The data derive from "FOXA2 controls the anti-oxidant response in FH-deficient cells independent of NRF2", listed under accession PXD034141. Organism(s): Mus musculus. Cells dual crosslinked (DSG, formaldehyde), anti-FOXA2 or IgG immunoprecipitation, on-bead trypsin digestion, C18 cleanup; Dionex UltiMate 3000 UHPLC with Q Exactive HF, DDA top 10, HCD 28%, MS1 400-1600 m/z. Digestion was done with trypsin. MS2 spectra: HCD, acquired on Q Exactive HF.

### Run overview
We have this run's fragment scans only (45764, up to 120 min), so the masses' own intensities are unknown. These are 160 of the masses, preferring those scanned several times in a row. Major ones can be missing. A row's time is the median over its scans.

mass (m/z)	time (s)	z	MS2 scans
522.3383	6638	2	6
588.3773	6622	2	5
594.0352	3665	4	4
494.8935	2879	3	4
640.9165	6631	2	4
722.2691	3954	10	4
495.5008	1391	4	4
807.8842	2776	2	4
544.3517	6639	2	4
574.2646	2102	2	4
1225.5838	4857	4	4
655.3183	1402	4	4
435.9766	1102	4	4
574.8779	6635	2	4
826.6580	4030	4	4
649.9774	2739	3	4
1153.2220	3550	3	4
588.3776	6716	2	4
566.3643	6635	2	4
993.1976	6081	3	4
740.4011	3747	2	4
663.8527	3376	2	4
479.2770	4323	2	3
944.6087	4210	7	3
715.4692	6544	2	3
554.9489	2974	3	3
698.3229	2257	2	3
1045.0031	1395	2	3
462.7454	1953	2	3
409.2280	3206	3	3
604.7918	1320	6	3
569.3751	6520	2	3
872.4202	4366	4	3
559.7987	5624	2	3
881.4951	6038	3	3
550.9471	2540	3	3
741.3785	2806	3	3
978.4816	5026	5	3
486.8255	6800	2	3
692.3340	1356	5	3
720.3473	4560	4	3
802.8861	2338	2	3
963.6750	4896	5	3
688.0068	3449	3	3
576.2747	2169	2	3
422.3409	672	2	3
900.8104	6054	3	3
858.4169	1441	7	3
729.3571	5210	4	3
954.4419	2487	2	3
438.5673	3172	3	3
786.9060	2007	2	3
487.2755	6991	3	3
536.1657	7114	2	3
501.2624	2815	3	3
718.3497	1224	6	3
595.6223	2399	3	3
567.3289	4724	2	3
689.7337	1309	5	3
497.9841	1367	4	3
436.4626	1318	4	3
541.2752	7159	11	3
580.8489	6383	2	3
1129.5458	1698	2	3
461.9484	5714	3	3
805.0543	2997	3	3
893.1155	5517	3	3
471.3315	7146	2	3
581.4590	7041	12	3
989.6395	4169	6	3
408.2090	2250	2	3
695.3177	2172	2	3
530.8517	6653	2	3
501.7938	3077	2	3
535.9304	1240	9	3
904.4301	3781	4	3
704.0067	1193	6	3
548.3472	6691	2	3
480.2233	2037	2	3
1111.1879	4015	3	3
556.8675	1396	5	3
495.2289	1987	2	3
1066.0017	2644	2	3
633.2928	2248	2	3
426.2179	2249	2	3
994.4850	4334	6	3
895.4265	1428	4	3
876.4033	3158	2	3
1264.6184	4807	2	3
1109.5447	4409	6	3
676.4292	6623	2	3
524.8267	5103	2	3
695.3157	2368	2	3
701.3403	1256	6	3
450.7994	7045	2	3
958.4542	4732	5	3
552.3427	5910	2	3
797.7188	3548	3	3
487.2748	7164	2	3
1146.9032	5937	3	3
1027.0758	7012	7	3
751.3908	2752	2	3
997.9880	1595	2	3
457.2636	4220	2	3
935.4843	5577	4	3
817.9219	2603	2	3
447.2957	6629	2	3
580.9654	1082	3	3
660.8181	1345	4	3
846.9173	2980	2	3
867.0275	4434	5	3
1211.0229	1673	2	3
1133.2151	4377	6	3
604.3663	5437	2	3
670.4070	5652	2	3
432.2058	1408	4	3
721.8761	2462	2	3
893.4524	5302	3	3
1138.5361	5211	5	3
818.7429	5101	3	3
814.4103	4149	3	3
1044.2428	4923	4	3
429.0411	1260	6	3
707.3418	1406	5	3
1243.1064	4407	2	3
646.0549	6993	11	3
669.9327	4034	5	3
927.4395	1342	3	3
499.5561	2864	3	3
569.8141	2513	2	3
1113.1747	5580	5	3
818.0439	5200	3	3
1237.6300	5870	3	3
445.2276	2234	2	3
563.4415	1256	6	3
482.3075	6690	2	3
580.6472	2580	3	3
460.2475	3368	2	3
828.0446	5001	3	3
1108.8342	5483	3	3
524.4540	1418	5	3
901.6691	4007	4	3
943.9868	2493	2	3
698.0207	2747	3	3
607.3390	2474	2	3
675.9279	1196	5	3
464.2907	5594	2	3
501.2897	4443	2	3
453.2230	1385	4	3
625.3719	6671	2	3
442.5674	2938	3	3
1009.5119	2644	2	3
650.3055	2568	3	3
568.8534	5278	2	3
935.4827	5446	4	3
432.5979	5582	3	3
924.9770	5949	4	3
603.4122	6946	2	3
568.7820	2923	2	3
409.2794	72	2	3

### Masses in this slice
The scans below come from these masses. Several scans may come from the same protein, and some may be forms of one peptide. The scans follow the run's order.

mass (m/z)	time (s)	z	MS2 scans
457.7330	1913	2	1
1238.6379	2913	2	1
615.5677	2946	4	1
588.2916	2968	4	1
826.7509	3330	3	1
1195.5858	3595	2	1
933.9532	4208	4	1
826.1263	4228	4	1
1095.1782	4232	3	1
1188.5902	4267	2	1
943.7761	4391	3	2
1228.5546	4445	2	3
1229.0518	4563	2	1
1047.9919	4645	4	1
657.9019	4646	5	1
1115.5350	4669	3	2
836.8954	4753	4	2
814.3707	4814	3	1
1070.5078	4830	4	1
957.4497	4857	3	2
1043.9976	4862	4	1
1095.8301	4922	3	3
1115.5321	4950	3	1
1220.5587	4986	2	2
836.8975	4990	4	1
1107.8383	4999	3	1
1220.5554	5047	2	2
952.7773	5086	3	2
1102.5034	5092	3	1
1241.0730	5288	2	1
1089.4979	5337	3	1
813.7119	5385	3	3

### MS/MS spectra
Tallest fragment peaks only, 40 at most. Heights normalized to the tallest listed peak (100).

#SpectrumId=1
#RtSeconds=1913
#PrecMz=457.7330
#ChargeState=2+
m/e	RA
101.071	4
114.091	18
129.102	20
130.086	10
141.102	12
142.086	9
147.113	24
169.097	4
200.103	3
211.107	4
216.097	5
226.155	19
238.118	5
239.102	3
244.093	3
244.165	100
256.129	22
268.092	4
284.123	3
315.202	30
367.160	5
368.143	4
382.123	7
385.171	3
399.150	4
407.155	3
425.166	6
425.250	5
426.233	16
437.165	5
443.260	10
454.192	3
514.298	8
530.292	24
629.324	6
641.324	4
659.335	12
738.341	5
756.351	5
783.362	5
Plausible peptides:
  (+27.99)-LNESQAPK - 75%
  anything else - 25%
Marked peaks: 101.071 imm(Q), 114.091 a1, 129.102 y1-H2O, 130.086 y1-NH3, 141.102 int AP-CO, 142.086 b1, 147.113 y1, 169.097 int AP, 200.103 int QA, 216.097 int SQ, 226.155 y2-H2O, 238.118 b2-H2O, 239.102 b2-NH3, 244.093 int NE, 244.165 y2, 256.129 b2, 315.202 y3, 367.160 b3-H2O, 368.143 b3-NH3, 385.171 b3, 425.250 y4-H2O, 426.233 y4-NH3, 443.260 y4, 454.192 b4-H2O, 530.292 y5, 641.324 y6-H2O, 659.335 y6, 756.351 y7-NH3

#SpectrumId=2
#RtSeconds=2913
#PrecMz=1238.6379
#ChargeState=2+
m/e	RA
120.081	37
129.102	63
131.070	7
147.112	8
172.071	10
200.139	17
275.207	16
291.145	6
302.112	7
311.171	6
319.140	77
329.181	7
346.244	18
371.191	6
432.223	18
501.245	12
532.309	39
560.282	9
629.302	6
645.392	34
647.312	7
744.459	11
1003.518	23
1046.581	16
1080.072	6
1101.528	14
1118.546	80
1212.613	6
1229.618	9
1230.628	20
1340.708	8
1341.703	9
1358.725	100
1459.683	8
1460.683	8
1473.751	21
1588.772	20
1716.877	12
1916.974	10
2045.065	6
Plausible peptides:
  NGFIQSLKDDPSQSTNVLGEAKK - 99%
Marked peaks: 120.081 imm(F), 129.102 y1-H2O, 147.112 y1, 172.071 b2, 200.139 int AK, 275.207 y2, 291.145 a3, 302.112 b3-NH3, 311.171 int IQS-H2O, 319.140 b3, 329.181 int IQS, 346.244 y3, 371.191 int LGEA, 432.223 b4, 532.309 y5, 560.282 b5, 629.302 b6-H2O, 645.392 y6, 647.312 b6, 744.459 y7, 1003.518 b9, 1046.581 y10, 1101.528 b21²⁺, 1118.546 b10, 1340.708 y13-H2O, 1341.703 y13-NH3, 1358.725 y13, 1473.751 y14, 1588.772 y15, 1716.877 y16, 1916.974 y18

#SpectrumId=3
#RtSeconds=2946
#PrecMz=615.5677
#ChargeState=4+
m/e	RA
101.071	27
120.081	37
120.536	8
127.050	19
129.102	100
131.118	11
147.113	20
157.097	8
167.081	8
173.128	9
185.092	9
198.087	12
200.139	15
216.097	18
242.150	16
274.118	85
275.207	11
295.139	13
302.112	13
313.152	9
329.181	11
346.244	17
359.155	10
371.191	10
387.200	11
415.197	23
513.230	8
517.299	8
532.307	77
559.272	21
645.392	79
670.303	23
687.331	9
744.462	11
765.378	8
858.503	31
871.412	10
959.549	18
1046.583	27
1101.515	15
Relative to scan 2, the neutral mass is about 17.02 Da lighter. Shared peaks include that scan's y1, y2, y3, y5, y6, y7 and y10. Shifted by that mass: that scan's b3 to 302.112, b4 to 415.197, b10 to 1101.515.
Plausible peptides:
  N(-17.03)GFIQSLKDDPSQSTNVLGEAKK - 70%
  anything else - 30%
Marked peaks: 101.071 imm(Q), 120.081 imm(F), 127.050 a2, 129.102 y1-H2O, 147.113 y1, 157.097 int PS-CO, 167.081 int PS-H2O, 185.092 int PS, 198.087 int QS-H2O, 200.139 int AK, 216.097 int QS, 242.150 int IQ, 274.118 a3, 275.207 y2, 295.139 int PSQ-H2O, 302.112 b3, 313.152 int PSQ, 329.181 int IQS, 346.244 y3, 359.155 int KDD, 371.191 int LGEA, 387.200 a4, 415.197 b4, 532.307 y5, 645.392 y6, 744.462 y7, 858.503 y8, 959.549 y9, 1046.583 y10, 1101.515 b10

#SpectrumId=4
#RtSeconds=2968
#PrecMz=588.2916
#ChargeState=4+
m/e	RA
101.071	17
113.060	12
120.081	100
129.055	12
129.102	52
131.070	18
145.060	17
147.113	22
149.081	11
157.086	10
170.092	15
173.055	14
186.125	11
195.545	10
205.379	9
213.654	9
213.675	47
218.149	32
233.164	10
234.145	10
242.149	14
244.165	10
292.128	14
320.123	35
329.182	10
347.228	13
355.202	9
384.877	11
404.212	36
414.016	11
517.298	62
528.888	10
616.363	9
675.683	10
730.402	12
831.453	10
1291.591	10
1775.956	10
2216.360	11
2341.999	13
Plausible peptides:
  N(+0.98)GFIQSLKDDPSQSTNVLGEAK with an M+1 precursor - 55%
  N(+0.98)GFIQSLKDDPSQ(+0.98)STNVLGEAK - 15%
  N(+0.98)GFIQ(+0.98)SLKDDPSQSTNVLGEAK - 15%
Marked peaks for the first candidate: 101.071 imm(Q), 120.081 imm(F), 129.102 y1-H2O, 145.060 a2, 147.113 y1, 173.055 b2, 218.149 y2, 242.149 int IQ, 292.128 a3, 320.123 b3, 329.182 y3-H2O, 404.212 y4, 517.298 y5, 616.363 y6, 730.402 y7, 831.453 y8

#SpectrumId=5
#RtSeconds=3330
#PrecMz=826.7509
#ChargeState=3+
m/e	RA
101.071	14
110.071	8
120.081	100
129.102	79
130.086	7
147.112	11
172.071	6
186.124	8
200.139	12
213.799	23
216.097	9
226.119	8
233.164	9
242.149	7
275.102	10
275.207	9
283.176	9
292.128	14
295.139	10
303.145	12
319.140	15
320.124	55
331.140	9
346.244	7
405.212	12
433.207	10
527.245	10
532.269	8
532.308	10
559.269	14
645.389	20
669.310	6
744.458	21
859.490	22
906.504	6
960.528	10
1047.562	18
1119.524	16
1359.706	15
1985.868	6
Compared with scan 2, this peptide measures about 1.97 Da heavier. Shared peaks include scan 2's y1, y2, y3, y5, y6 and y7.
Plausible peptides:
  N(+0.98)GFIQSLKDDPSQSTN(+0.98)VLGEAKK - 80%
  anything else - 20%
Marked peaks: 101.071 imm(Q), 120.081 imm(F), 129.102 y1-H2O, 130.086 y1-NH3, 147.112 y1, 200.139 int AK, 216.097 int QS, 242.149 int IQ, 275.207 y2, 292.128 a3, 320.124 b3, 346.244 y3, 405.212 a4, 433.207 b4, 532.308 y5, 645.389 y6, 744.458 y7, 859.490 y8, 960.528 y9, 1047.562 y10, 1119.524 b10, 1359.706 y13

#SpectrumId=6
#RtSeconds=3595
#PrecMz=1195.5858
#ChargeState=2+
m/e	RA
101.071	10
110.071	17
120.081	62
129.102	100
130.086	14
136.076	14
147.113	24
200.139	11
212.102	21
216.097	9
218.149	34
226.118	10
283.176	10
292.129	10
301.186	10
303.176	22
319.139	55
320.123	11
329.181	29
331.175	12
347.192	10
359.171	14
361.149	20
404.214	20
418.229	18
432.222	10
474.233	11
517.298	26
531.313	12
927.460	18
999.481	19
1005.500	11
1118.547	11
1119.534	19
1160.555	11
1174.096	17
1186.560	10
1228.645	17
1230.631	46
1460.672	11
Plausible peptides:
  (+42.01)-NGFIQSLKDDPSQSTNVLGEAK - 30%
  anything else - 70%
Marked peaks: 101.071 imm(Q), 120.081 imm(F), 129.102 y1-H2O, 130.086 y1-NH3, 147.113 y1, 200.139 y2-H2O, 218.149 y2, 329.181 y3-H2O, 347.192 y3, 361.149 b3, 404.214 y4, 474.233 b4, 517.298 y5, 1160.555 b10, 1230.631 y12, 1460.672 y14

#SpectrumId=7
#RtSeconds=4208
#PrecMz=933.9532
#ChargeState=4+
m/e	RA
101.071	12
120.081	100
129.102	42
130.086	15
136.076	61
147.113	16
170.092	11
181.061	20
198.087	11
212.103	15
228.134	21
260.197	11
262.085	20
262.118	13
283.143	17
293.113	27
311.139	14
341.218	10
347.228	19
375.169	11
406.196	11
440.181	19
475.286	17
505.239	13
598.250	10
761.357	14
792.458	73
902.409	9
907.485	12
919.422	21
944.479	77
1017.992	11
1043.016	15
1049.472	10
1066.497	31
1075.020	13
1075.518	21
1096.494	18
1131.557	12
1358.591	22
Plausible peptides:
  FNKDQQSAFYEILNM(+15.99)PNLNEEQRN(+0.98)GFIQSLK - 95%
Marked peaks: 101.071 imm(Q), 120.081 imm(F), 129.102 y1-H2O, 130.086 y1-NH3, 136.076 imm(Y), 147.113 y1, 212.103 int PN, 228.134 int LN, 260.197 y2, 262.085 int NM(+15.99), 262.118 b2, 283.143 int FY-CO, 293.113 int YE, 311.139 int FY, 341.218 int ILN, 347.228 y3, 375.169 int LNM(+15.99), 406.196 int YEI, 440.181 int FYE, 475.286 y4, 505.239 b4, 761.357 b6, 792.458 y7, 907.485 y8, 919.422 b8, 944.479 y16²⁺, 1017.992 y17²⁺, 1043.016 y18-CH4SO²⁺, 1049.472 b9-NH3, 1066.497 b9, 1075.020 y18²⁺, 1075.518 y18²⁺+i, 1131.557 y19²⁺, 1358.591 b11

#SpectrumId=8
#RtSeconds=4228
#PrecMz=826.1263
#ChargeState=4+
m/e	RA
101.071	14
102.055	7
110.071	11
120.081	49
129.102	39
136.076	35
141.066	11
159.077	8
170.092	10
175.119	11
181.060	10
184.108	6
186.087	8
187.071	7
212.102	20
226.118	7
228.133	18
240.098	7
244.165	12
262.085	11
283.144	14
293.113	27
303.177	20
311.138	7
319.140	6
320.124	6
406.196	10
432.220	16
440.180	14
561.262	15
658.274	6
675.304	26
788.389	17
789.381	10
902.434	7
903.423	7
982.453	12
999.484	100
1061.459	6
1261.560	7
Plausible peptides:
  ADNNFNKEQQNAFYEILN(+0.98)M(+15.99)PNLNEEQR with an M+1 precursor - 65%
  ADNNFNKEQQN(+0.98)AFYEILN(+0.98)M(+15.99)PNLNEEQR - 10%
  ADNNFNKEQQ(+0.98)NAFYEILNM(+15.99)PNLNEEQR with an M+1 precursor - 5%
  anything else - 20%
Marked peaks for the first candidate: 101.071 imm(Q), 102.055 imm(E), 120.081 imm(F), 136.076 imm(Y), 159.077 a2, 175.119 y1, 184.108 int PN-CO, 186.087 int NA, 187.071 b2, 212.102 int PN, 228.133 int NL, 283.144 int FY-CO, 293.113 int YE, 303.177 y2, 311.138 int FY, 406.196 int YEI, 432.220 y3, 440.180 int FYE, 561.262 y4, 658.274 y5-NH3, 675.304 y5, 788.389 y6, 902.434 y7, 982.453 y8-NH3, 999.484 y8, 1061.459 b9

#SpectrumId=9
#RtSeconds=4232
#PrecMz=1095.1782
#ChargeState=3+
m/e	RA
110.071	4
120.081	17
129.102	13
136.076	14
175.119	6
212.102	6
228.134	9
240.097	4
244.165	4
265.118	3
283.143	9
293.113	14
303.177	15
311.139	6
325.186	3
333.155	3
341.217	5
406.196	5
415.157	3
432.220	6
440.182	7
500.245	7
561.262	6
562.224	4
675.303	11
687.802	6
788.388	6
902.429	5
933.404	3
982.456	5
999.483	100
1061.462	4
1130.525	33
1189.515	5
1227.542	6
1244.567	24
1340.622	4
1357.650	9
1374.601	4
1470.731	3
Plausible peptides:
  ADNNFNKEQQNAFYEILNMPNLNEEQR - 99%
Marked peaks: 120.081 imm(F), 136.076 imm(Y), 175.119 y1, 212.102 int PN, 228.134 int LN, 265.118 int YE-CO, 283.143 int FY-CO, 293.113 int YE, 303.177 y2, 311.139 int FY, 325.186 int PNL, 333.155 int NAF, 341.217 int ILN, 406.196 int YEI, 415.157 b4, 432.220 y3, 440.182 int FYE, 500.245 y8²⁺, 561.262 y4, 562.224 b5, 675.303 y5, 687.802 b12²⁺, 788.388 y6, 902.429 y7, 933.404 b8, 982.456 y8-NH3, 999.483 y8, 1061.462 b9, 1130.525 y9, 1189.515 b10, 1227.542 y10-NH3, 1244.567 y10, 1340.622 y11-NH3, 1357.650 y11, 1374.601 b12, 1470.731 y12

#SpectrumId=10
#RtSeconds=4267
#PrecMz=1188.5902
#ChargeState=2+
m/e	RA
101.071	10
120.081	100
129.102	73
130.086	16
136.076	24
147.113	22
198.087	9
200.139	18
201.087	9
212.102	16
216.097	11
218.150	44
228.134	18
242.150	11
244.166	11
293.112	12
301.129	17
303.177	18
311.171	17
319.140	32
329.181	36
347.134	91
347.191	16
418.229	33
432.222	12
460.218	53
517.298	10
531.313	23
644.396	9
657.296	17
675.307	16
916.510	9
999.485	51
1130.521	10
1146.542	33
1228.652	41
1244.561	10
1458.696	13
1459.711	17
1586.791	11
Plausible peptides:
  (+27.99)-NGFIQSLKDDPSQSTNVLGEAK - 35%
  anything else - 65%
Marked peaks: 101.071 imm(Q), 120.081 imm(F), 129.102 y1-H2O, 130.086 y1-NH3, 147.113 y1, 198.087 int QS-H2O, 200.139 y2-H2O, 201.087 int EA, 216.097 int QS, 218.150 y2, 242.150 int IQ, 319.140 a3, 329.181 y3-H2O, 347.134 b3, 347.191 y3, 432.222 a4, 460.218 b4, 517.298 y5, 657.296 b6-H2O, 675.307 b6, 1146.542 b10, 1458.696 b13, 1459.711 b13+i

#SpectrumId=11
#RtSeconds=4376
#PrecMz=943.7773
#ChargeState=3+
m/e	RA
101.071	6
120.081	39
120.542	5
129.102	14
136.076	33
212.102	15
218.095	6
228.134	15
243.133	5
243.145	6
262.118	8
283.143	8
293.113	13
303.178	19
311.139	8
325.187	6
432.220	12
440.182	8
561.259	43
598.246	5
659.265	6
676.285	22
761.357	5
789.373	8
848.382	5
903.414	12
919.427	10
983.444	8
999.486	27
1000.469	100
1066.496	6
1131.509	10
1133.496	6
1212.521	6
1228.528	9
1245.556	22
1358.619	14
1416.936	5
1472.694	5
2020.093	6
Compared with scan 7, this peptide measures about 903.47 Da lighter. The peaks in common include scan 7's b2, b6, b8 and b9.
Plausible peptides:
  FNKDQQSAFYEILNMPNLN(+0.98)EEQR - 99%
Marked peaks: 101.071 imm(Q), 120.081 imm(F), 136.076 imm(Y), 212.102 int PN, 228.134 int LN, 243.133 int EI, 243.145 int NK, 262.118 b2, 283.143 int FY-CO, 293.113 int YE, 303.178 y2, 311.139 int FY, 325.187 int PNL, 432.220 y3, 440.182 int FYE, 561.259 y4, 659.265 y5-NH3, 676.285 y5, 761.357 b6, 789.373 y6, 848.382 b7, 903.414 y7, 919.427 b8, 983.444 y8-NH3, 1000.469 y8, 1066.496 b9, 1131.509 y9, 1212.521 b10-NH3, 1228.528 y10-NH3, 1245.556 y10

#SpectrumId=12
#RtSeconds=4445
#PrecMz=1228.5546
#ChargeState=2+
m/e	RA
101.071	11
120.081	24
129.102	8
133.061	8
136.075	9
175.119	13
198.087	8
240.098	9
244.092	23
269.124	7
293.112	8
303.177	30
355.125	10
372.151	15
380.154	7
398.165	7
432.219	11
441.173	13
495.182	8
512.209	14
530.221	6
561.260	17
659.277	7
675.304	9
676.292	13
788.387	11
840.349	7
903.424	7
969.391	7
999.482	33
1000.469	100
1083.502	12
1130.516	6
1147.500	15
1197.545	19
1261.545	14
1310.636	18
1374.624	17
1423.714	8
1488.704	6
Compared with scan 11, the neutral mass is about 373.22 Da lighter. Shared peaks include that scan's y2, y3, y4, y7 and y8.
Plausible peptides:
  DQQSAFYEILNM(+15.99)PN(+0.98)LNEEQR - 90%
  DQQSAFYEILNM(+15.99)PNLN(+0.98)EEQR - 5%
Localization is not certain.
Marked peaks for the first candidate: 101.071 imm(Q), 120.081 imm(F), 136.075 imm(Y), 175.119 y1, 244.092 b2, 293.112 int YE, 303.177 y2, 355.125 b3-NH3, 372.151 b3, 432.219 y3, 441.173 b4-H2O, 512.209 b5-H2O, 530.221 b5, 561.260 y4, 659.277 b6-H2O, 675.304 y5, 788.387 y6, 840.349 b7, 903.424 y7, 969.391 b8, 1000.469 y8, 1083.502 y9-CH4SO, 1147.500 y9, 1197.545 y10-CH4SO, 1261.545 y10, 1310.636 y11-CH4SO, 1374.624 y11, 1423.714 y12-CH4SO

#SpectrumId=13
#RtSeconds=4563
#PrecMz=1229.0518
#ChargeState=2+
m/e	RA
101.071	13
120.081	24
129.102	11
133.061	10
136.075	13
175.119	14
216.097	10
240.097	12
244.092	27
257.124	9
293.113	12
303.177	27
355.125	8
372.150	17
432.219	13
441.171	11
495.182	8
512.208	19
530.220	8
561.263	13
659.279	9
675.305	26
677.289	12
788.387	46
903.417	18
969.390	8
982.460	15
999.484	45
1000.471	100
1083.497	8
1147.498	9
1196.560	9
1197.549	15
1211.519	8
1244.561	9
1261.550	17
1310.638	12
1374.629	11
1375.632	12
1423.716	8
Plausible peptides:
  DQQSAFYEILNM(+15.99)PN(+0.98)LNEEQR with an M+1 precursor - 85%
  anything else - 15%
Marked peaks: 101.071 imm(Q), 120.081 imm(F), 136.075 imm(Y), 175.119 y1, 216.097 a2, 244.092 b2, 257.124 int QQ, 293.113 int YE, 303.177 y2, 355.125 b3-NH3, 372.150 b3, 432.219 y3, 441.171 b4-H2O, 512.208 b5-H2O, 530.220 b5, 561.263 y4, 659.279 b6-H2O, 675.305 y5, 677.289 b6, 788.387 y6, 903.417 y7, 969.390 b8, 982.460 y8-H2O, 1000.471 y8, 1147.498 y9, 1196.560 prec-CH4SO²⁺, 1197.549 y10-CH4SO, 1261.550 y10, 1310.638 y11-CH4SO, 1374.629 y11, 1375.632 y11+i, 1423.716 y12-CH4SO

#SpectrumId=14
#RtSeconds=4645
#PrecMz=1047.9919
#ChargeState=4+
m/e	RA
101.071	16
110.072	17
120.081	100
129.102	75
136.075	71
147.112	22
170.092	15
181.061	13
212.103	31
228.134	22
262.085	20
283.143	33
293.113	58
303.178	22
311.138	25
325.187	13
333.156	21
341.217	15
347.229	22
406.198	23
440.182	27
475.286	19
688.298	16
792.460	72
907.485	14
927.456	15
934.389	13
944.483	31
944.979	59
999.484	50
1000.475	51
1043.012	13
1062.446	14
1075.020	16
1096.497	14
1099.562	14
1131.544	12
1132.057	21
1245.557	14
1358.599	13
Plausible peptides:
  ADNNFN(+0.98)KEQQNAFYEILNM(+15.99)PNLNEEQRN(+0.98)GFIQSLK - 25%
  ADN(+0.98)NFNKEQQNAFYEILNM(+15.99)PNLNEEQRN(+0.98)GFIQSLK - 25%
  ADNN(+0.98)FNKEQQNAFYEILNM(+15.99)PNLNEEQRN(+0.98)GFIQSLK - 25%
  anything else - 25%
Localization is not certain.
Marked peaks for the first candidate: 101.071 imm(Q), 120.081 imm(F), 129.102 y1-H2O, 136.075 imm(Y), 147.112 y1, 212.103 int PN, 228.134 int LN, 262.085 int NM(+15.99), 283.143 int FY-CO, 293.113 int YE, 311.138 int FY, 325.187 int PNL, 333.156 int NAF, 341.217 int ILN, 347.229 y3, 406.198 int YEI, 440.182 int FYE, 475.286 y4, 688.298 b12²⁺, 792.460 y7, 907.485 y8, 934.389 b8, 944.483 y16²⁺, 944.979 y16²⁺+i, 1062.446 b9, 1075.020 y18²⁺

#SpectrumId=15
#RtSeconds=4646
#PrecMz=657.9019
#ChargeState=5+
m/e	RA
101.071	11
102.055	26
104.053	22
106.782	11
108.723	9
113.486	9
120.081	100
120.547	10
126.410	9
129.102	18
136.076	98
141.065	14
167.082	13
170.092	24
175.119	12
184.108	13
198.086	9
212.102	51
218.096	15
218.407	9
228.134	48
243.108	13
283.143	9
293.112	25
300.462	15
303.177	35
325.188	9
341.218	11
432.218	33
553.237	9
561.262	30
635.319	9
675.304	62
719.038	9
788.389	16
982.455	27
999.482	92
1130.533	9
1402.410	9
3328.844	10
Plausible peptides:
  ADNN(+0.98)FNKEQQNAFYEILNMPNLNEEQR with an M+1 precursor - 10%
  ADN(+0.98)NFNKEQQNAFYEILNMPNLNEEQR with an M+1 precursor - 10%
  ADNNFN(+0.98)KEQQN(+0.98)AFYEILNMPNLNEEQR - 5%
  ADNN(+0.98)FNKEQQN(+0.98)AFYEILNMPNLNEEQR - 5%
  anything else - 70%
Marked peaks for the first candidate: 101.071 imm(Q), 102.055 imm(E), 104.053 imm(M), 120.081 imm(F), 136.076 imm(Y), 175.119 y1, 184.108 int PN-CO, 212.102 int PN, 228.134 int LN, 243.108 int QN, 293.112 int YE, 303.177 y2, 325.188 int PNL, 341.218 int ILN, 432.218 y3, 561.262 y4, 675.304 y5, 788.389 y6, 982.455 y8-NH3, 999.482 y8, 1130.533 y9

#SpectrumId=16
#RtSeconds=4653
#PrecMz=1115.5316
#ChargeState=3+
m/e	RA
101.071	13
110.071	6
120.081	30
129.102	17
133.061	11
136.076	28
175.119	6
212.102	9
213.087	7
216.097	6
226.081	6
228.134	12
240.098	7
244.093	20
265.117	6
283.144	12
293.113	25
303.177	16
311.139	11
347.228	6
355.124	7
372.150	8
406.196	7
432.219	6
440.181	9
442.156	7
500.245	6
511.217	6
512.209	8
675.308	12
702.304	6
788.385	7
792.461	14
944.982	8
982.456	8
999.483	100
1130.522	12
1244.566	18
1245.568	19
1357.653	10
Plausible peptides:
  DQQSAFYEILNM(+15.99)PN(+0.98)LNEEQRN(+0.98)GFIQSLK - 20%
  DQQSAFYEILNM(+15.99)PNLN(+0.98)EEQRN(+0.98)GFIQSLK - 15%
  DQQSAFYEILNM(+15.99)PNLNEEQRN(+0.98)GFIQSLK with an M+1 precursor - 10%
  DQQSAFYEILNM(+15.99)PNLNEEQ(+0.98)RN(+0.98)GFIQSLK - 5%
  anything else - 50%
Marked peaks for the first candidate: 101.071 imm(Q), 120.081 imm(F), 129.102 y1-H2O, 136.076 imm(Y), 216.097 a2, 226.081 b2-H2O, 244.093 b2, 347.228 y3, 355.124 b3-NH3, 372.150 b3, 406.196 int YEI, 440.181 int FYE, 442.156 b4-NH3, 511.217 int AFYE, 512.209 b5-H2O, 792.461 y7

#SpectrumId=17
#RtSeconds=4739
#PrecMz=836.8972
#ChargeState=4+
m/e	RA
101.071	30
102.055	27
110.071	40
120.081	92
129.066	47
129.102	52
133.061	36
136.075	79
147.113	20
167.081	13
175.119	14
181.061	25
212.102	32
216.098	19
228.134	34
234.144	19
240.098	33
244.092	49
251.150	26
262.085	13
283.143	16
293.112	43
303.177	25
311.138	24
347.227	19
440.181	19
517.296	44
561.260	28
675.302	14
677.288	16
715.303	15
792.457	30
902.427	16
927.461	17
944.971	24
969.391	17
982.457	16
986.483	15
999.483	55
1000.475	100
Plausible peptides:
  DQQSAFYEILNM(+15.99)PNLN(+0.98)EEQRN(+0.98)GFIQSLK - 30%
  DQQSAFYEILNM(+15.99)PN(+0.98)LNEEQRN(+0.98)GFIQSLK - 30%
  DQQSAFYEILNM(+15.99)PNLNEEQ(+0.98)RN(+0.98)GFIQSLK - 15%
  anything else - 25%
Localization is not certain.
Marked peaks for the first candidate: 101.071 imm(Q), 102.055 imm(E), 120.081 imm(F), 129.102 y1-H2O, 136.075 imm(Y), 147.113 y1, 216.098 a2, 244.092 b2, 347.227 y3, 440.181 int FYE, 677.288 b6, 792.457 y7, 944.971 y16²⁺, 969.391 b8

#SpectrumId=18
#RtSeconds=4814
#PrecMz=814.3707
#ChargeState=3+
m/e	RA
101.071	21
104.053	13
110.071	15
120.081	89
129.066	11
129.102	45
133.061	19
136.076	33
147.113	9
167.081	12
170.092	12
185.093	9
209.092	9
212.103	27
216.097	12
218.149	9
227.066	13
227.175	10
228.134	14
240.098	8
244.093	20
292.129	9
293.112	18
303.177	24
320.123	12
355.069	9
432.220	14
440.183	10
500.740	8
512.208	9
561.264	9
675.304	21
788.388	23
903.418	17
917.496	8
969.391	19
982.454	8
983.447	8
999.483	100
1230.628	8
Plausible peptides:
  DQQSAFYEILNMPN(+0.98)LNEEQR with an M+1 precursor - 40%
  DQQSAFYEILN(+0.98)MPN(+0.98)LNEEQR - 25%
  DQQSAFYEILN(+0.98)MPNLNEEQR with an M+1 precursor - 20%
Either deamidation, or the instrument picked a heavier isotope.
Marked peaks for the first candidate: 101.071 imm(Q), 104.053 imm(M), 120.081 imm(F), 136.076 imm(Y), 216.097 a2, 227.066 b2-NH3, 227.175 int IL, 228.134 int LN, 244.093 b2, 293.112 int YE, 303.177 y2, 432.220 y3, 440.183 int FYE, 500.740 y8²⁺, 512.208 b5-H2O, 561.264 y4, 675.304 y5, 788.388 y6, 903.418 y7, 969.391 b8, 982.454 y8-H2O, 983.447 y8-NH3

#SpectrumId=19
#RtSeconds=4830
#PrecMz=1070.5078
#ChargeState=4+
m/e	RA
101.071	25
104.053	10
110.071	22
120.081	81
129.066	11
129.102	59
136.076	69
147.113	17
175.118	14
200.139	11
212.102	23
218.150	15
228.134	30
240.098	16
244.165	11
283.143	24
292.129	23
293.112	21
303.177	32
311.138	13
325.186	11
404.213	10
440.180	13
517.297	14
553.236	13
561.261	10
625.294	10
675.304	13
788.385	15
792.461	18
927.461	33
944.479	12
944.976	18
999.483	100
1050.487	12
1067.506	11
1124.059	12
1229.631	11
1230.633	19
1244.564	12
Relative to scan 9, this peptide measures about 995.49 Da heavier. Recurring here: scan 9's y1, y2, y4, y5, y6, y8 and y10.
Plausible peptides:
  KLNESQAPKADNNFNKEQQNAFYEILNMPNLNEEQR - 60%
  anything else - 40%
Marked peaks: 101.071 imm(Q), 104.053 imm(M), 120.081 imm(F), 136.076 imm(Y), 175.118 y1, 303.177 y2, 325.186 int PNL, 440.180 int FYE, 561.261 y4, 675.304 y5, 788.385 y6, 999.483 y8, 1244.564 y10

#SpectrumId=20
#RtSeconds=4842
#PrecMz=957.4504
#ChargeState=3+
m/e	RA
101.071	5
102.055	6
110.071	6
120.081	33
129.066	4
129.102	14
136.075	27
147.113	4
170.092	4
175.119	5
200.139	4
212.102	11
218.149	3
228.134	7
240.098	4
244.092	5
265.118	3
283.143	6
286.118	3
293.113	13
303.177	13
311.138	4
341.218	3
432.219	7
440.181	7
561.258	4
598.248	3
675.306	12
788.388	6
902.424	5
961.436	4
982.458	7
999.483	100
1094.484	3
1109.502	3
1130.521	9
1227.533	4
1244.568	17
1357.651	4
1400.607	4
Relative to scan 12, the neutral mass is about 414.23 Da heavier. Shared peaks include scan 12's y1, y2, y4 and y6.
Plausible peptides:
  (+42.01)-FNKDQQSAFYEILNMPNLNEEQR - 80%
  FNK(+42.01)DQQSAFYEILNMPNLNEEQR - 5%
  anything else - 15%
Localization is not certain.
Marked peaks for the first candidate: 101.071 imm(Q), 102.055 imm(E), 120.081 imm(F), 136.075 imm(Y), 175.119 y1, 200.139 int LN-CO, 212.102 int PN, 228.134 int LN, 244.092 int DQ, 265.118 int YE-CO, 283.143 int FY-CO, 286.118 b2-H2O, 293.113 int YE, 303.177 y2, 311.138 int FY, 341.218 int ILN, 432.219 b3, 440.181 int FYE, 561.258 y4, 675.306 b5, 788.388 y6, 902.424 y7, 961.436 b8, 982.458 y8-NH3, 999.483 y8, 1130.521 y9, 1227.533 y10-NH3, 1244.568 y10, 1357.651 y11, 1400.607 b11

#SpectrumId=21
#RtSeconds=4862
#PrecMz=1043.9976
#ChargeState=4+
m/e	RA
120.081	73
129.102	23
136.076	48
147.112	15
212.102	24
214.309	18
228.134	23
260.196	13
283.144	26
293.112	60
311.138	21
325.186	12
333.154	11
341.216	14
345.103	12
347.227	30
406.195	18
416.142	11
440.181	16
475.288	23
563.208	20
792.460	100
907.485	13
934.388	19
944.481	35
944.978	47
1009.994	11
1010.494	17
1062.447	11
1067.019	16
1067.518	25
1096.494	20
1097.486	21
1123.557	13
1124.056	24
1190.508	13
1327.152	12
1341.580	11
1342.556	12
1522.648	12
Plausible peptides:
  ADN(+0.98)NFNKEQQNAFYEILNMPNLNEEQRN(+0.98)GFIQSLK - 40%
  ADNN(+0.98)FNKEQQNAFYEILNMPNLNEEQRN(+0.98)GFIQSLK - 40%
  anything else - 20%
Localization is not certain.
Marked peaks for the first candidate: 120.081 imm(F), 129.102 y1-H2O, 136.076 imm(Y), 147.112 y1, 212.102 int PN, 228.134 int LN, 260.196 y2, 283.144 int FY-CO, 293.112 int YE, 311.138 int FY, 325.186 int PNL, 333.154 int NAF, 341.216 int ILN, 345.103 int DN(+0.98)N, 347.227 y3, 406.195 int YEI, 416.142 b4, 440.181 int FYE, 475.288 y4, 563.208 b5, 792.460 y7, 907.485 y8, 934.388 b8, 944.481 y16²⁺, 944.978 y16²⁺+i, 1009.994 y17²⁺, 1010.494 y17²⁺+i, 1062.447 b9, 1067.019 y18²⁺, 1067.518 y18²⁺+i, 1123.557 y19²⁺, 1124.056 y19²⁺+i, 1190.508 b10, 1522.648 b13

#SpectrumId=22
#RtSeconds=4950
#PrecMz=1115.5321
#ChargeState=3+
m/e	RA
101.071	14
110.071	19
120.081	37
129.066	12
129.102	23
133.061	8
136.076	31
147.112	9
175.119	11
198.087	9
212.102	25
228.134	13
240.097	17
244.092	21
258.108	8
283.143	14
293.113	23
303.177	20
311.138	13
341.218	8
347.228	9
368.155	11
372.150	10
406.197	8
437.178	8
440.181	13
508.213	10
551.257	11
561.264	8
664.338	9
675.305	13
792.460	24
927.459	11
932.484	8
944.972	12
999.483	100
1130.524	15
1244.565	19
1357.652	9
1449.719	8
Plausible peptides:
  DQQSAFYEILNM(+15.99)PNLN(+0.98)EEQRN(+0.98)GFIQSLK - 45%
  DQQSAFYEILNM(+15.99)PN(+0.98)LNEEQRN(+0.98)GFIQSLK - 30%
  anything else - 25%
Localization is not certain.
Marked peaks for the first candidate: 101.071 imm(Q), 120.081 imm(F), 129.102 y1-H2O, 136.076 imm(Y), 147.112 y1, 244.092 b2, 341.218 int ILN, 347.228 y3, 372.150 b3, 406.197 int YEI, 440.181 int FYE, 792.460 y7, 944.972 y16²⁺, 1449.719 y12

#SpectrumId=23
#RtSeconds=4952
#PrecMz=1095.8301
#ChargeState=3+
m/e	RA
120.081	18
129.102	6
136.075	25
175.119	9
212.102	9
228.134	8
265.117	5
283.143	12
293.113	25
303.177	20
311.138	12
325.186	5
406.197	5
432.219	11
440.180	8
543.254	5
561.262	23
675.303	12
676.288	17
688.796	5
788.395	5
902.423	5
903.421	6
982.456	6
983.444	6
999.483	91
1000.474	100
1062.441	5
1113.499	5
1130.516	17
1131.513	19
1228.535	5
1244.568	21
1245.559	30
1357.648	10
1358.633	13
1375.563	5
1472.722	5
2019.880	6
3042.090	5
Plausible peptides:
  ADNN(+0.98)FNKEQQNAFYEILNMPNLN(+0.98)EEQR - 10%
  ADNNFN(+0.98)KEQQNAFYEILNMPNLN(+0.98)EEQR - 10%
  ADN(+0.98)NFNKEQQNAFYEILNMPNLN(+0.98)EEQR - 10%
  ADNN(+0.98)FNKEQQNAFYEILNMPN(+0.98)LNEEQR - 10%
  anything else - 60%
Localization is not certain.
Marked peaks for the first candidate: 120.081 imm(F), 136.075 imm(Y), 175.119 y1, 212.102 int PN, 228.134 int LN, 265.117 int YE-CO, 283.143 int FY-CO, 293.113 int YE, 303.177 y2, 311.138 int FY, 325.186 int PNL, 406.197 int YEI, 432.219 y3, 440.180 int FYE, 543.254 y4-H2O, 561.262 y4, 676.288 y5, 903.421 y7, 982.456 y8-H2O, 983.444 y8-NH3, 1000.474 y8, 1062.441 b9, 1113.499 y9-H2O, 1131.513 y9, 1228.535 y10-NH3, 1245.559 y10, 1358.633 y11, 1375.563 b12

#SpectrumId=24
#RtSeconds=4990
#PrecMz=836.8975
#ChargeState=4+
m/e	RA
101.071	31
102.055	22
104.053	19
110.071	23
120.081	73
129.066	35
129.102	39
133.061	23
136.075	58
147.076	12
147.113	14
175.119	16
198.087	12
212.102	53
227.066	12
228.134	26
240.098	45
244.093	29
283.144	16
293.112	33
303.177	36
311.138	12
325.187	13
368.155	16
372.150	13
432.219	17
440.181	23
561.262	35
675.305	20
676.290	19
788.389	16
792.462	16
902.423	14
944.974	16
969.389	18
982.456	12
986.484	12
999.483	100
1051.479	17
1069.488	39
Plausible peptides:
  DQQSAFYEILNM(+15.99)PNLN(+0.98)EEQRN(+0.98)GFIQSLK - 20%
  DQQSAFYEILNM(+15.99)PN(+0.98)LNEEQRN(+0.98)GFIQSLK - 20%
  DQQSAFYEILNM(+15.99)PNLNEEQ(+0.98)RN(+0.98)GFIQSLK - 10%
  anything else - 50%
Localization is not certain.
Marked peaks for the first candidate: 101.071 imm(Q), 102.055 imm(E), 104.053 imm(M), 120.081 imm(F), 129.102 y1-H2O, 136.075 imm(Y), 147.113 y1, 227.066 b2-NH3, 244.093 b2, 325.187 int PNL, 372.150 b3, 440.181 int FYE, 792.462 y7, 944.974 y16²⁺, 969.389 b8

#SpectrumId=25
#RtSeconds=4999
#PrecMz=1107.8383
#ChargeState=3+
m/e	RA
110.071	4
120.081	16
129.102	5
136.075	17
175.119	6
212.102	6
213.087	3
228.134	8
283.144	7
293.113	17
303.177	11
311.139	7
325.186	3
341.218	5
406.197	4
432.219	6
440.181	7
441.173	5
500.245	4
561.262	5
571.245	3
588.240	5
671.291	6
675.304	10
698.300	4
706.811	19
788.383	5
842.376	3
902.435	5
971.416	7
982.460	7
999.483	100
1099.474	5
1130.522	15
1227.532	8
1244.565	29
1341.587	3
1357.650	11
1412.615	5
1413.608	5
Plausible peptides:
  ADNNFNKEQQNAFYEILNM(+15.99)PNLNEEQR, carrying a sodium ion in place of a proton (+21.982 Da) at an undetermined site - 40%
  anything else - 60%
Marked peaks: 120.081 imm(F), 136.075 imm(Y), 175.119 y1, 212.102 int PN, 228.134 int LN, 283.144 int FY-CO, 293.113 int YE, 303.177 y2, 311.139 int FY, 325.186 int PNL, 341.218 int ILN, 406.197 int YEI, 432.219 y3, 440.181 int FYE, 500.245 y8²⁺, 561.262 y4, 675.304 y5, 788.383 y6, 902.435 y7, 982.460 y8-NH3, 999.483 y8

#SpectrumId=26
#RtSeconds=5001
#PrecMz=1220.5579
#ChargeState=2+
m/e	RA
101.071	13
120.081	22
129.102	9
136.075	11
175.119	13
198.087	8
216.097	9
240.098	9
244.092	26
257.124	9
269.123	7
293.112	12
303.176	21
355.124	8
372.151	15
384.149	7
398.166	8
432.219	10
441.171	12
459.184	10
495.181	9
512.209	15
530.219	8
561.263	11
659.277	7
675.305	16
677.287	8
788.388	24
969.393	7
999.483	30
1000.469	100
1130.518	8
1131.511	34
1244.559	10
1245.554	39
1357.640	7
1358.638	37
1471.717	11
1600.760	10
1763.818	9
Compared with scan 12, this peptide measures about 15.99 Da lighter. Shared peaks include that scan's b8, y1, y2, y3, y4, y5, y6 and y8. Shifted by that mass: scan 12's y9 to 1131.511, y10 to 1245.554, y11 to 1358.638.
Plausible peptides:
  DQQSAFYEILNMPN(+0.98)LNEEQR - 95%
Marked peaks: 101.071 imm(Q), 120.081 imm(F), 136.075 imm(Y), 175.119 y1, 216.097 a2, 244.092 b2, 257.124 int QQ, 293.112 int YE, 303.176 y2, 355.124 b3-NH3, 372.151 b3, 432.219 y3, 441.171 b4-H2O, 459.184 b4, 512.209 b5-H2O, 530.219 b5, 561.263 y4, 659.277 b6-H2O, 675.305 y5, 677.287 b6, 788.388 y6, 969.393 b8, 1000.469 y8, 1131.511 y9, 1245.554 y10, 1358.638 y11, 1471.717 y12, 1600.760 y13, 1763.818 y14

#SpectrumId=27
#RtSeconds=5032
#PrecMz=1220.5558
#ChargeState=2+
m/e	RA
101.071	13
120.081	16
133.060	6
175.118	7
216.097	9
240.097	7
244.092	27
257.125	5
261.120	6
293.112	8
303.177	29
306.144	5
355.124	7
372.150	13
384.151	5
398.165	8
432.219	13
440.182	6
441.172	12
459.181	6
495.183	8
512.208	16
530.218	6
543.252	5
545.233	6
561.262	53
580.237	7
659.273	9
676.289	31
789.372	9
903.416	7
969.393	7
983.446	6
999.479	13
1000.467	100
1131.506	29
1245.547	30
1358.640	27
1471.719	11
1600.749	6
The same precursor as scan 26. A modification may sit on another residue here, which would move the fragments between the two sites. Shared peaks include that scan's y3, y4, y8, y9, y10, y11, y12 and y13.
Plausible peptides:
  DQQSAFYEILNMPNLN(+0.98)EEQR - 99%
Marked peaks: 101.071 imm(Q), 120.081 imm(F), 175.118 y1, 216.097 a2, 244.092 b2, 257.125 int QQ, 293.112 int YE, 303.177 y2, 306.144 int SAF, 355.124 b3-NH3, 372.150 b3, 432.219 y3, 440.182 int FYE, 441.172 b4-H2O, 459.181 b4, 512.208 b5-H2O, 530.218 b5, 543.252 y4-H2O, 561.262 y4, 659.273 b6-H2O, 676.289 y5, 789.372 y6, 903.416 y7, 969.393 b8, 983.446 y8-NH3, 1000.467 y8, 1131.506 y9, 1245.547 y10, 1358.640 y11, 1471.719 y12, 1600.749 y13

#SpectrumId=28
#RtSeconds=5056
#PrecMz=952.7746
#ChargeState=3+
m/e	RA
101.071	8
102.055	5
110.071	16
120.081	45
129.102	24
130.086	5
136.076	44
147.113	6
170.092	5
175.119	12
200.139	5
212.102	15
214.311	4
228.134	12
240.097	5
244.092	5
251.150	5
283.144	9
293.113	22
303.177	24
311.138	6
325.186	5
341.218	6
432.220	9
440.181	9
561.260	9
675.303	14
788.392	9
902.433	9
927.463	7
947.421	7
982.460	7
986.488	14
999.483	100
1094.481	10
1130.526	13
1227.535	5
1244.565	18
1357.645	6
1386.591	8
Plausible peptides:
  FNK(+27.99)DQQSAFYEILNMPNLNEEQR - 40%
  (+27.99)-FNKDQQSAFYEILNMPNLNEEQR - 35%
  FNKDQQS(+27.99)AFYEILNMPNLNEEQR - 10%
  anything else - 15%
Localization is not certain.
Marked peaks for the first candidate: 101.071 imm(Q), 102.055 imm(E), 120.081 imm(F), 136.076 imm(Y), 175.119 y1, 200.139 int LN-CO, 212.102 int PN, 228.134 int LN, 244.092 int DQ, 283.144 int FY-CO, 293.113 int YE, 303.177 y2, 311.138 int FY, 325.186 int PNL, 341.218 int ILN, 432.220 y3, 440.181 int FYE, 561.260 y4, 675.303 y5, 788.392 y6, 902.433 y7, 947.421 b8, 982.460 y8-NH3, 999.483 y8, 1094.481 b9, 1130.526 y9, 1227.535 y10-NH3, 1244.565 y10, 1357.645 y11, 1386.591 b11

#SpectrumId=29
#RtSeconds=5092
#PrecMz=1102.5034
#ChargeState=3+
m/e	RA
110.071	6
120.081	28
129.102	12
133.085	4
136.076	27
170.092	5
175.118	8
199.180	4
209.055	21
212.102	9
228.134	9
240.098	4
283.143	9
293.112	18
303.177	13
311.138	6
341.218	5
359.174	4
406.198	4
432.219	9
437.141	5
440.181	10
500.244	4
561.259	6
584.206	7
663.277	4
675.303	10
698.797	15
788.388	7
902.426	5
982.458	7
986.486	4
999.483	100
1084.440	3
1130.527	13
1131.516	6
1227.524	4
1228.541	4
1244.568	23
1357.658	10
Relative to scan 9, the neutral mass is about 21.98 Da heavier. Shared peaks include scan 9's y5, y6, y7, y8, y8²⁺, y9, y10 and y11. Shifted by that mass, divided by the ion's charge: scan 9's b4 to 437.141, b5 to 584.206, b12²⁺ to 698.797.
Plausible peptides:
  ADNNFNKEQQNAFYEILNMPNLNEEQR, carrying a sodium ion in place of a proton (+21.982 Da) at an undetermined site - 90%
Marked peaks: 120.081 imm(F), 136.076 imm(Y), 175.118 y1, 209.055 b2, 212.102 int PN, 228.134 int LN, 283.143 int FY-CO, 293.112 int YE, 303.177 y2, 311.138 int FY, 341.218 int ILN, 359.174 int LNM, 406.198 int YEI, 432.219 y3, 437.141 b4, 440.181 int FYE, 500.244 y8²⁺, 561.259 y4, 584.206 b5, 663.277 b11²⁺, 675.303 y5, 698.797 b12²⁺, 788.388 y6, 902.426 y7, 982.458 y8-NH3, 999.483 y8, 1130.527 y9, 1227.524 y10-NH3, 1244.568 y10, 1357.658 y11

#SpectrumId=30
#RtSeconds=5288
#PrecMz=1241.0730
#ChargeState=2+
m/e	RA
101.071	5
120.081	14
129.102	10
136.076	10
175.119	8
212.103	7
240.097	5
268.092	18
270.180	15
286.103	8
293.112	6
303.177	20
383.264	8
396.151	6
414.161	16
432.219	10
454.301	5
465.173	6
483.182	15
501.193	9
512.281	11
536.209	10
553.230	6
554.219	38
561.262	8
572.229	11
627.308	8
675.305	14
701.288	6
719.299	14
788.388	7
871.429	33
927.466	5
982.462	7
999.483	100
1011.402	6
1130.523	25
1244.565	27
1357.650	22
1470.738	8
Compared with scan 26, this peptide measures about 41.03 Da heavier. Shared peaks include scan 26's y1, y2, y3, y4, y5 and y6.
Plausible peptides:
  (+42.01)-DQQSAFYEILNMPNLNEEQR - 90%
Marked peaks: 101.071 imm(Q), 120.081 imm(F), 136.076 imm(Y), 175.119 y1, 212.103 int PN, 268.092 b2-H2O, 286.103 b2, 293.112 int YE, 303.177 y2, 396.151 b3-H2O, 414.161 b3, 432.219 y3, 483.182 b4-H2O, 501.193 b4, 554.219 b5-H2O, 561.262 y4, 572.229 b5, 675.305 y5, 701.288 b6-H2O, 719.299 b6, 788.388 y6, 982.462 y8-NH3, 999.483 y8, 1011.402 b8, 1130.523 y9, 1244.565 y10, 1357.650 y11, 1470.738 y12

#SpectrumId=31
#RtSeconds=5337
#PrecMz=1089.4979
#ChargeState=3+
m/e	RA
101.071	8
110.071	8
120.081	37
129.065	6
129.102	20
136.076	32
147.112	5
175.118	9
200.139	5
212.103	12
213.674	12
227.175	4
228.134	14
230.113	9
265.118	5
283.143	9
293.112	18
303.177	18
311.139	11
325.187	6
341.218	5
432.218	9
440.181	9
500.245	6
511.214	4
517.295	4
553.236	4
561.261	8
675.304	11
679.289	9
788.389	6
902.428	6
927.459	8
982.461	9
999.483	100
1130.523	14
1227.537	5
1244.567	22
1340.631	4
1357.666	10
Plausible peptides: unidentified

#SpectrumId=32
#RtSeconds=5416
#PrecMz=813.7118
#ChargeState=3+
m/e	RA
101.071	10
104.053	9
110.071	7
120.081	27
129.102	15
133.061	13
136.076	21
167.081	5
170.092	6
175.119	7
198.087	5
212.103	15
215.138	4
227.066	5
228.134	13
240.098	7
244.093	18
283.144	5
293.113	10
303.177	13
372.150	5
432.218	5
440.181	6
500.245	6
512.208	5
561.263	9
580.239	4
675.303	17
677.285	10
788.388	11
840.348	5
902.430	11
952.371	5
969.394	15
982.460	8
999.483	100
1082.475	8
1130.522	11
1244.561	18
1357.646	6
Compared with scan 27, this peptide measures about 0.98 Da lighter. The peaks in common include scan 27's b2, b3, b8, y1, y2, y3 and y4. Shifted by that mass: that scan's y5 to 675.303, y6 to 788.388, y7 to 902.430, y8 to 999.483, y9 to 1130.522.
Plausible peptides:
  DQQSAFYEILNMPNLNEEQR - 99%
Marked peaks: 101.071 imm(Q), 104.053 imm(M), 120.081 imm(F), 136.076 imm(Y), 175.119 y1, 212.103 int PN, 227.066 b2-NH3, 228.134 int LN, 244.093 b2, 293.113 int YE, 303.177 y2, 372.150 b3, 432.218 y3, 440.181 int FYE, 500.245 y8²⁺, 512.208 b5-H2O, 561.263 y4, 675.303 y5, 677.285 b6, 788.388 y6, 840.348 b7, 902.430 y7, 952.371 b8-NH3, 969.394 b8, 982.460 y8-NH3, 999.483 y8, 1082.475 b9, 1130.522 y9, 1244.561 y10, 1357.646 y11

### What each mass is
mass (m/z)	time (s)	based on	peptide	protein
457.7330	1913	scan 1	(+27.99)-LNESQAPK (uncertain)	spa of Staphylococcus aureus, a contaminant, if the peptide is right
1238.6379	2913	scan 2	NGFIQSLKDDPSQSTNVLGEAKK	spa of Staphylococcus aureus, a contaminant
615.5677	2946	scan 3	N(-17.03)GFIQSLKDDPSQSTNVLGEAKK (uncertain)	spa of Staphylococcus aureus, a contaminant, if the peptide is right
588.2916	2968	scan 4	N(+0.98)GFIQSLKDDPSQSTNVLGEAK with an M+1 precursor (modification uncertain)	spa of Staphylococcus aureus, a contaminant
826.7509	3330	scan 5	N(+0.98)GFIQSLKDDPSQSTN(+0.98)VLGEAKK (uncertain)	spa of Staphylococcus aureus, a contaminant, if the peptide is right
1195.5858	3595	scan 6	(+42.01)-NGFIQSLKDDPSQSTNVLGEAK (only a guess)	spa of Staphylococcus aureus, a contaminant, if the peptide is right
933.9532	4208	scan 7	FNKDQQSAFYEILNM(+15.99)PNLNEEQRN(+0.98)GFIQSLK	spa of Staphylococcus aureus, a contaminant
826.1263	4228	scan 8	ADNNFNKEQQNAFYEILN(+0.98)M(+15.99)PNLNEEQR with an M+1 precursor (uncertain)	spa of Staphylococcus aureus, a contaminant, if the peptide is right
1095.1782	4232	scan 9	ADNNFNKEQQNAFYEILNMPNLNEEQR	spa of Staphylococcus aureus, a contaminant
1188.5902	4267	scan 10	(+27.99)-NGFIQSLKDDPSQSTNVLGEAK (only a guess)	spa of Staphylococcus aureus, a contaminant, if the peptide is right
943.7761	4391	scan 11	FNKDQQSAFYEILNMPNLN(+0.98)EEQR	spa of Staphylococcus aureus, a contaminant
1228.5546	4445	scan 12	DQQSAFYEILNM(+15.99)PN(+0.98)LNEEQR (site uncertain)	spa of Staphylococcus aureus, a contaminant
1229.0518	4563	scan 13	DQQSAFYEILNM(+15.99)PN(+0.98)LNEEQR with an M+1 precursor	spa of Staphylococcus aureus, a contaminant
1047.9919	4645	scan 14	ADNNFN(+0.98)KEQQNAFYEILNM(+15.99)PNLNEEQRN(+0.98)GFIQSLK (only a guess)	spa of Staphylococcus aureus, a contaminant, if the peptide is right
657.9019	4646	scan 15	ADNN(+0.98)FNKEQQNAFYEILNMPNLNEEQR with an M+1 precursor (only a guess)	spa of Staphylococcus aureus, a contaminant, if the peptide is right
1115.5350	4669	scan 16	DQQSAFYEILNM(+15.99)PN(+0.98)LNEEQRN(+0.98)GFIQSLK (only a guess)	spa of Staphylococcus aureus, a contaminant, if the peptide is right
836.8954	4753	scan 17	DQQSAFYEILNM(+15.99)PNLN(+0.98)EEQRN(+0.98)GFIQSLK (only a guess)	spa of Staphylococcus aureus, a contaminant, if the peptide is right
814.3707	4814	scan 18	DQQSAFYEILNMPN(+0.98)LNEEQR with an M+1 precursor (uncertain)	spa of Staphylococcus aureus, a contaminant
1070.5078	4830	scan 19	KLNESQAPKADNNFNKEQQNAFYEILNMPNLNEEQR (uncertain)	spa of Staphylococcus aureus, a contaminant, if the peptide is right
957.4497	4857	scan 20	(+42.01)-FNKDQQSAFYEILNMPNLNEEQR (site uncertain)	spa of Staphylococcus aureus, a contaminant
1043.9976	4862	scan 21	ADN(+0.98)NFNKEQQNAFYEILNMPNLNEEQRN(+0.98)GFIQSLK (only a guess)	spa of Staphylococcus aureus, a contaminant, if the peptide is right
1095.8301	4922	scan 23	ADNN(+0.98)FNKEQQNAFYEILNMPNLN(+0.98)EEQR (only a guess)	spa of Staphylococcus aureus, a contaminant, if the peptide is right
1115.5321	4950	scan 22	DQQSAFYEILNM(+15.99)PNLN(+0.98)EEQRN(+0.98)GFIQSLK (only a guess)	spa of Staphylococcus aureus, a contaminant, if the peptide is right
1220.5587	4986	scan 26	DQQSAFYEILNMPN(+0.98)LNEEQR	spa of Staphylococcus aureus, a contaminant
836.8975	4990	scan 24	DQQSAFYEILNM(+15.99)PNLN(+0.98)EEQRN(+0.98)GFIQSLK (only a guess)	spa of Staphylococcus aureus, a contaminant, if the peptide is right
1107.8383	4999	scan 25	ADNNFNKEQQNAFYEILNM(+15.99)PNLNEEQR plus a sodium ion in place of a proton (+21.982 Da), site not determined (only a guess)	spa of Staphylococcus aureus, a contaminant, if the peptide is right
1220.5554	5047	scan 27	DQQSAFYEILNMPNLN(+0.98)EEQR	spa of Staphylococcus aureus, a contaminant
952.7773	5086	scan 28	FNK(+27.99)DQQSAFYEILNMPNLNEEQR (site uncertain)	spa of Staphylococcus aureus, a contaminant
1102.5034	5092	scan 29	ADNNFNKEQQNAFYEILNMPNLNEEQR and a sodium ion in place of a proton (+21.982 Da), position not fixed by the fragments	spa of Staphylococcus aureus, a contaminant
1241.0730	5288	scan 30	(+42.01)-DQQSAFYEILNMPNLNEEQR	spa of Staphylococcus aureus, a contaminant
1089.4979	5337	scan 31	unlabelled	-
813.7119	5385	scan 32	DQQSAFYEILNMPNLNEEQR	spa of Staphylococcus aureus, a contaminant

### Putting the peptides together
- Scans 2, 4, 7, 9, 11, 12, 13, 18, 20, 26, 27, 28, 29, 30 and 32: 6 peptides of Immunoglobulin G-binding protein A (spa, P38507, Staphylococcus aureus), a common contaminant. These scans cover residues 100-145 and 154-180 of its 508 residues. Scans 1, 3, 5, 6, 8, 10, 14, 15, 16, 17, 19, 21, 22, 23, 24 and 25 may belong here too.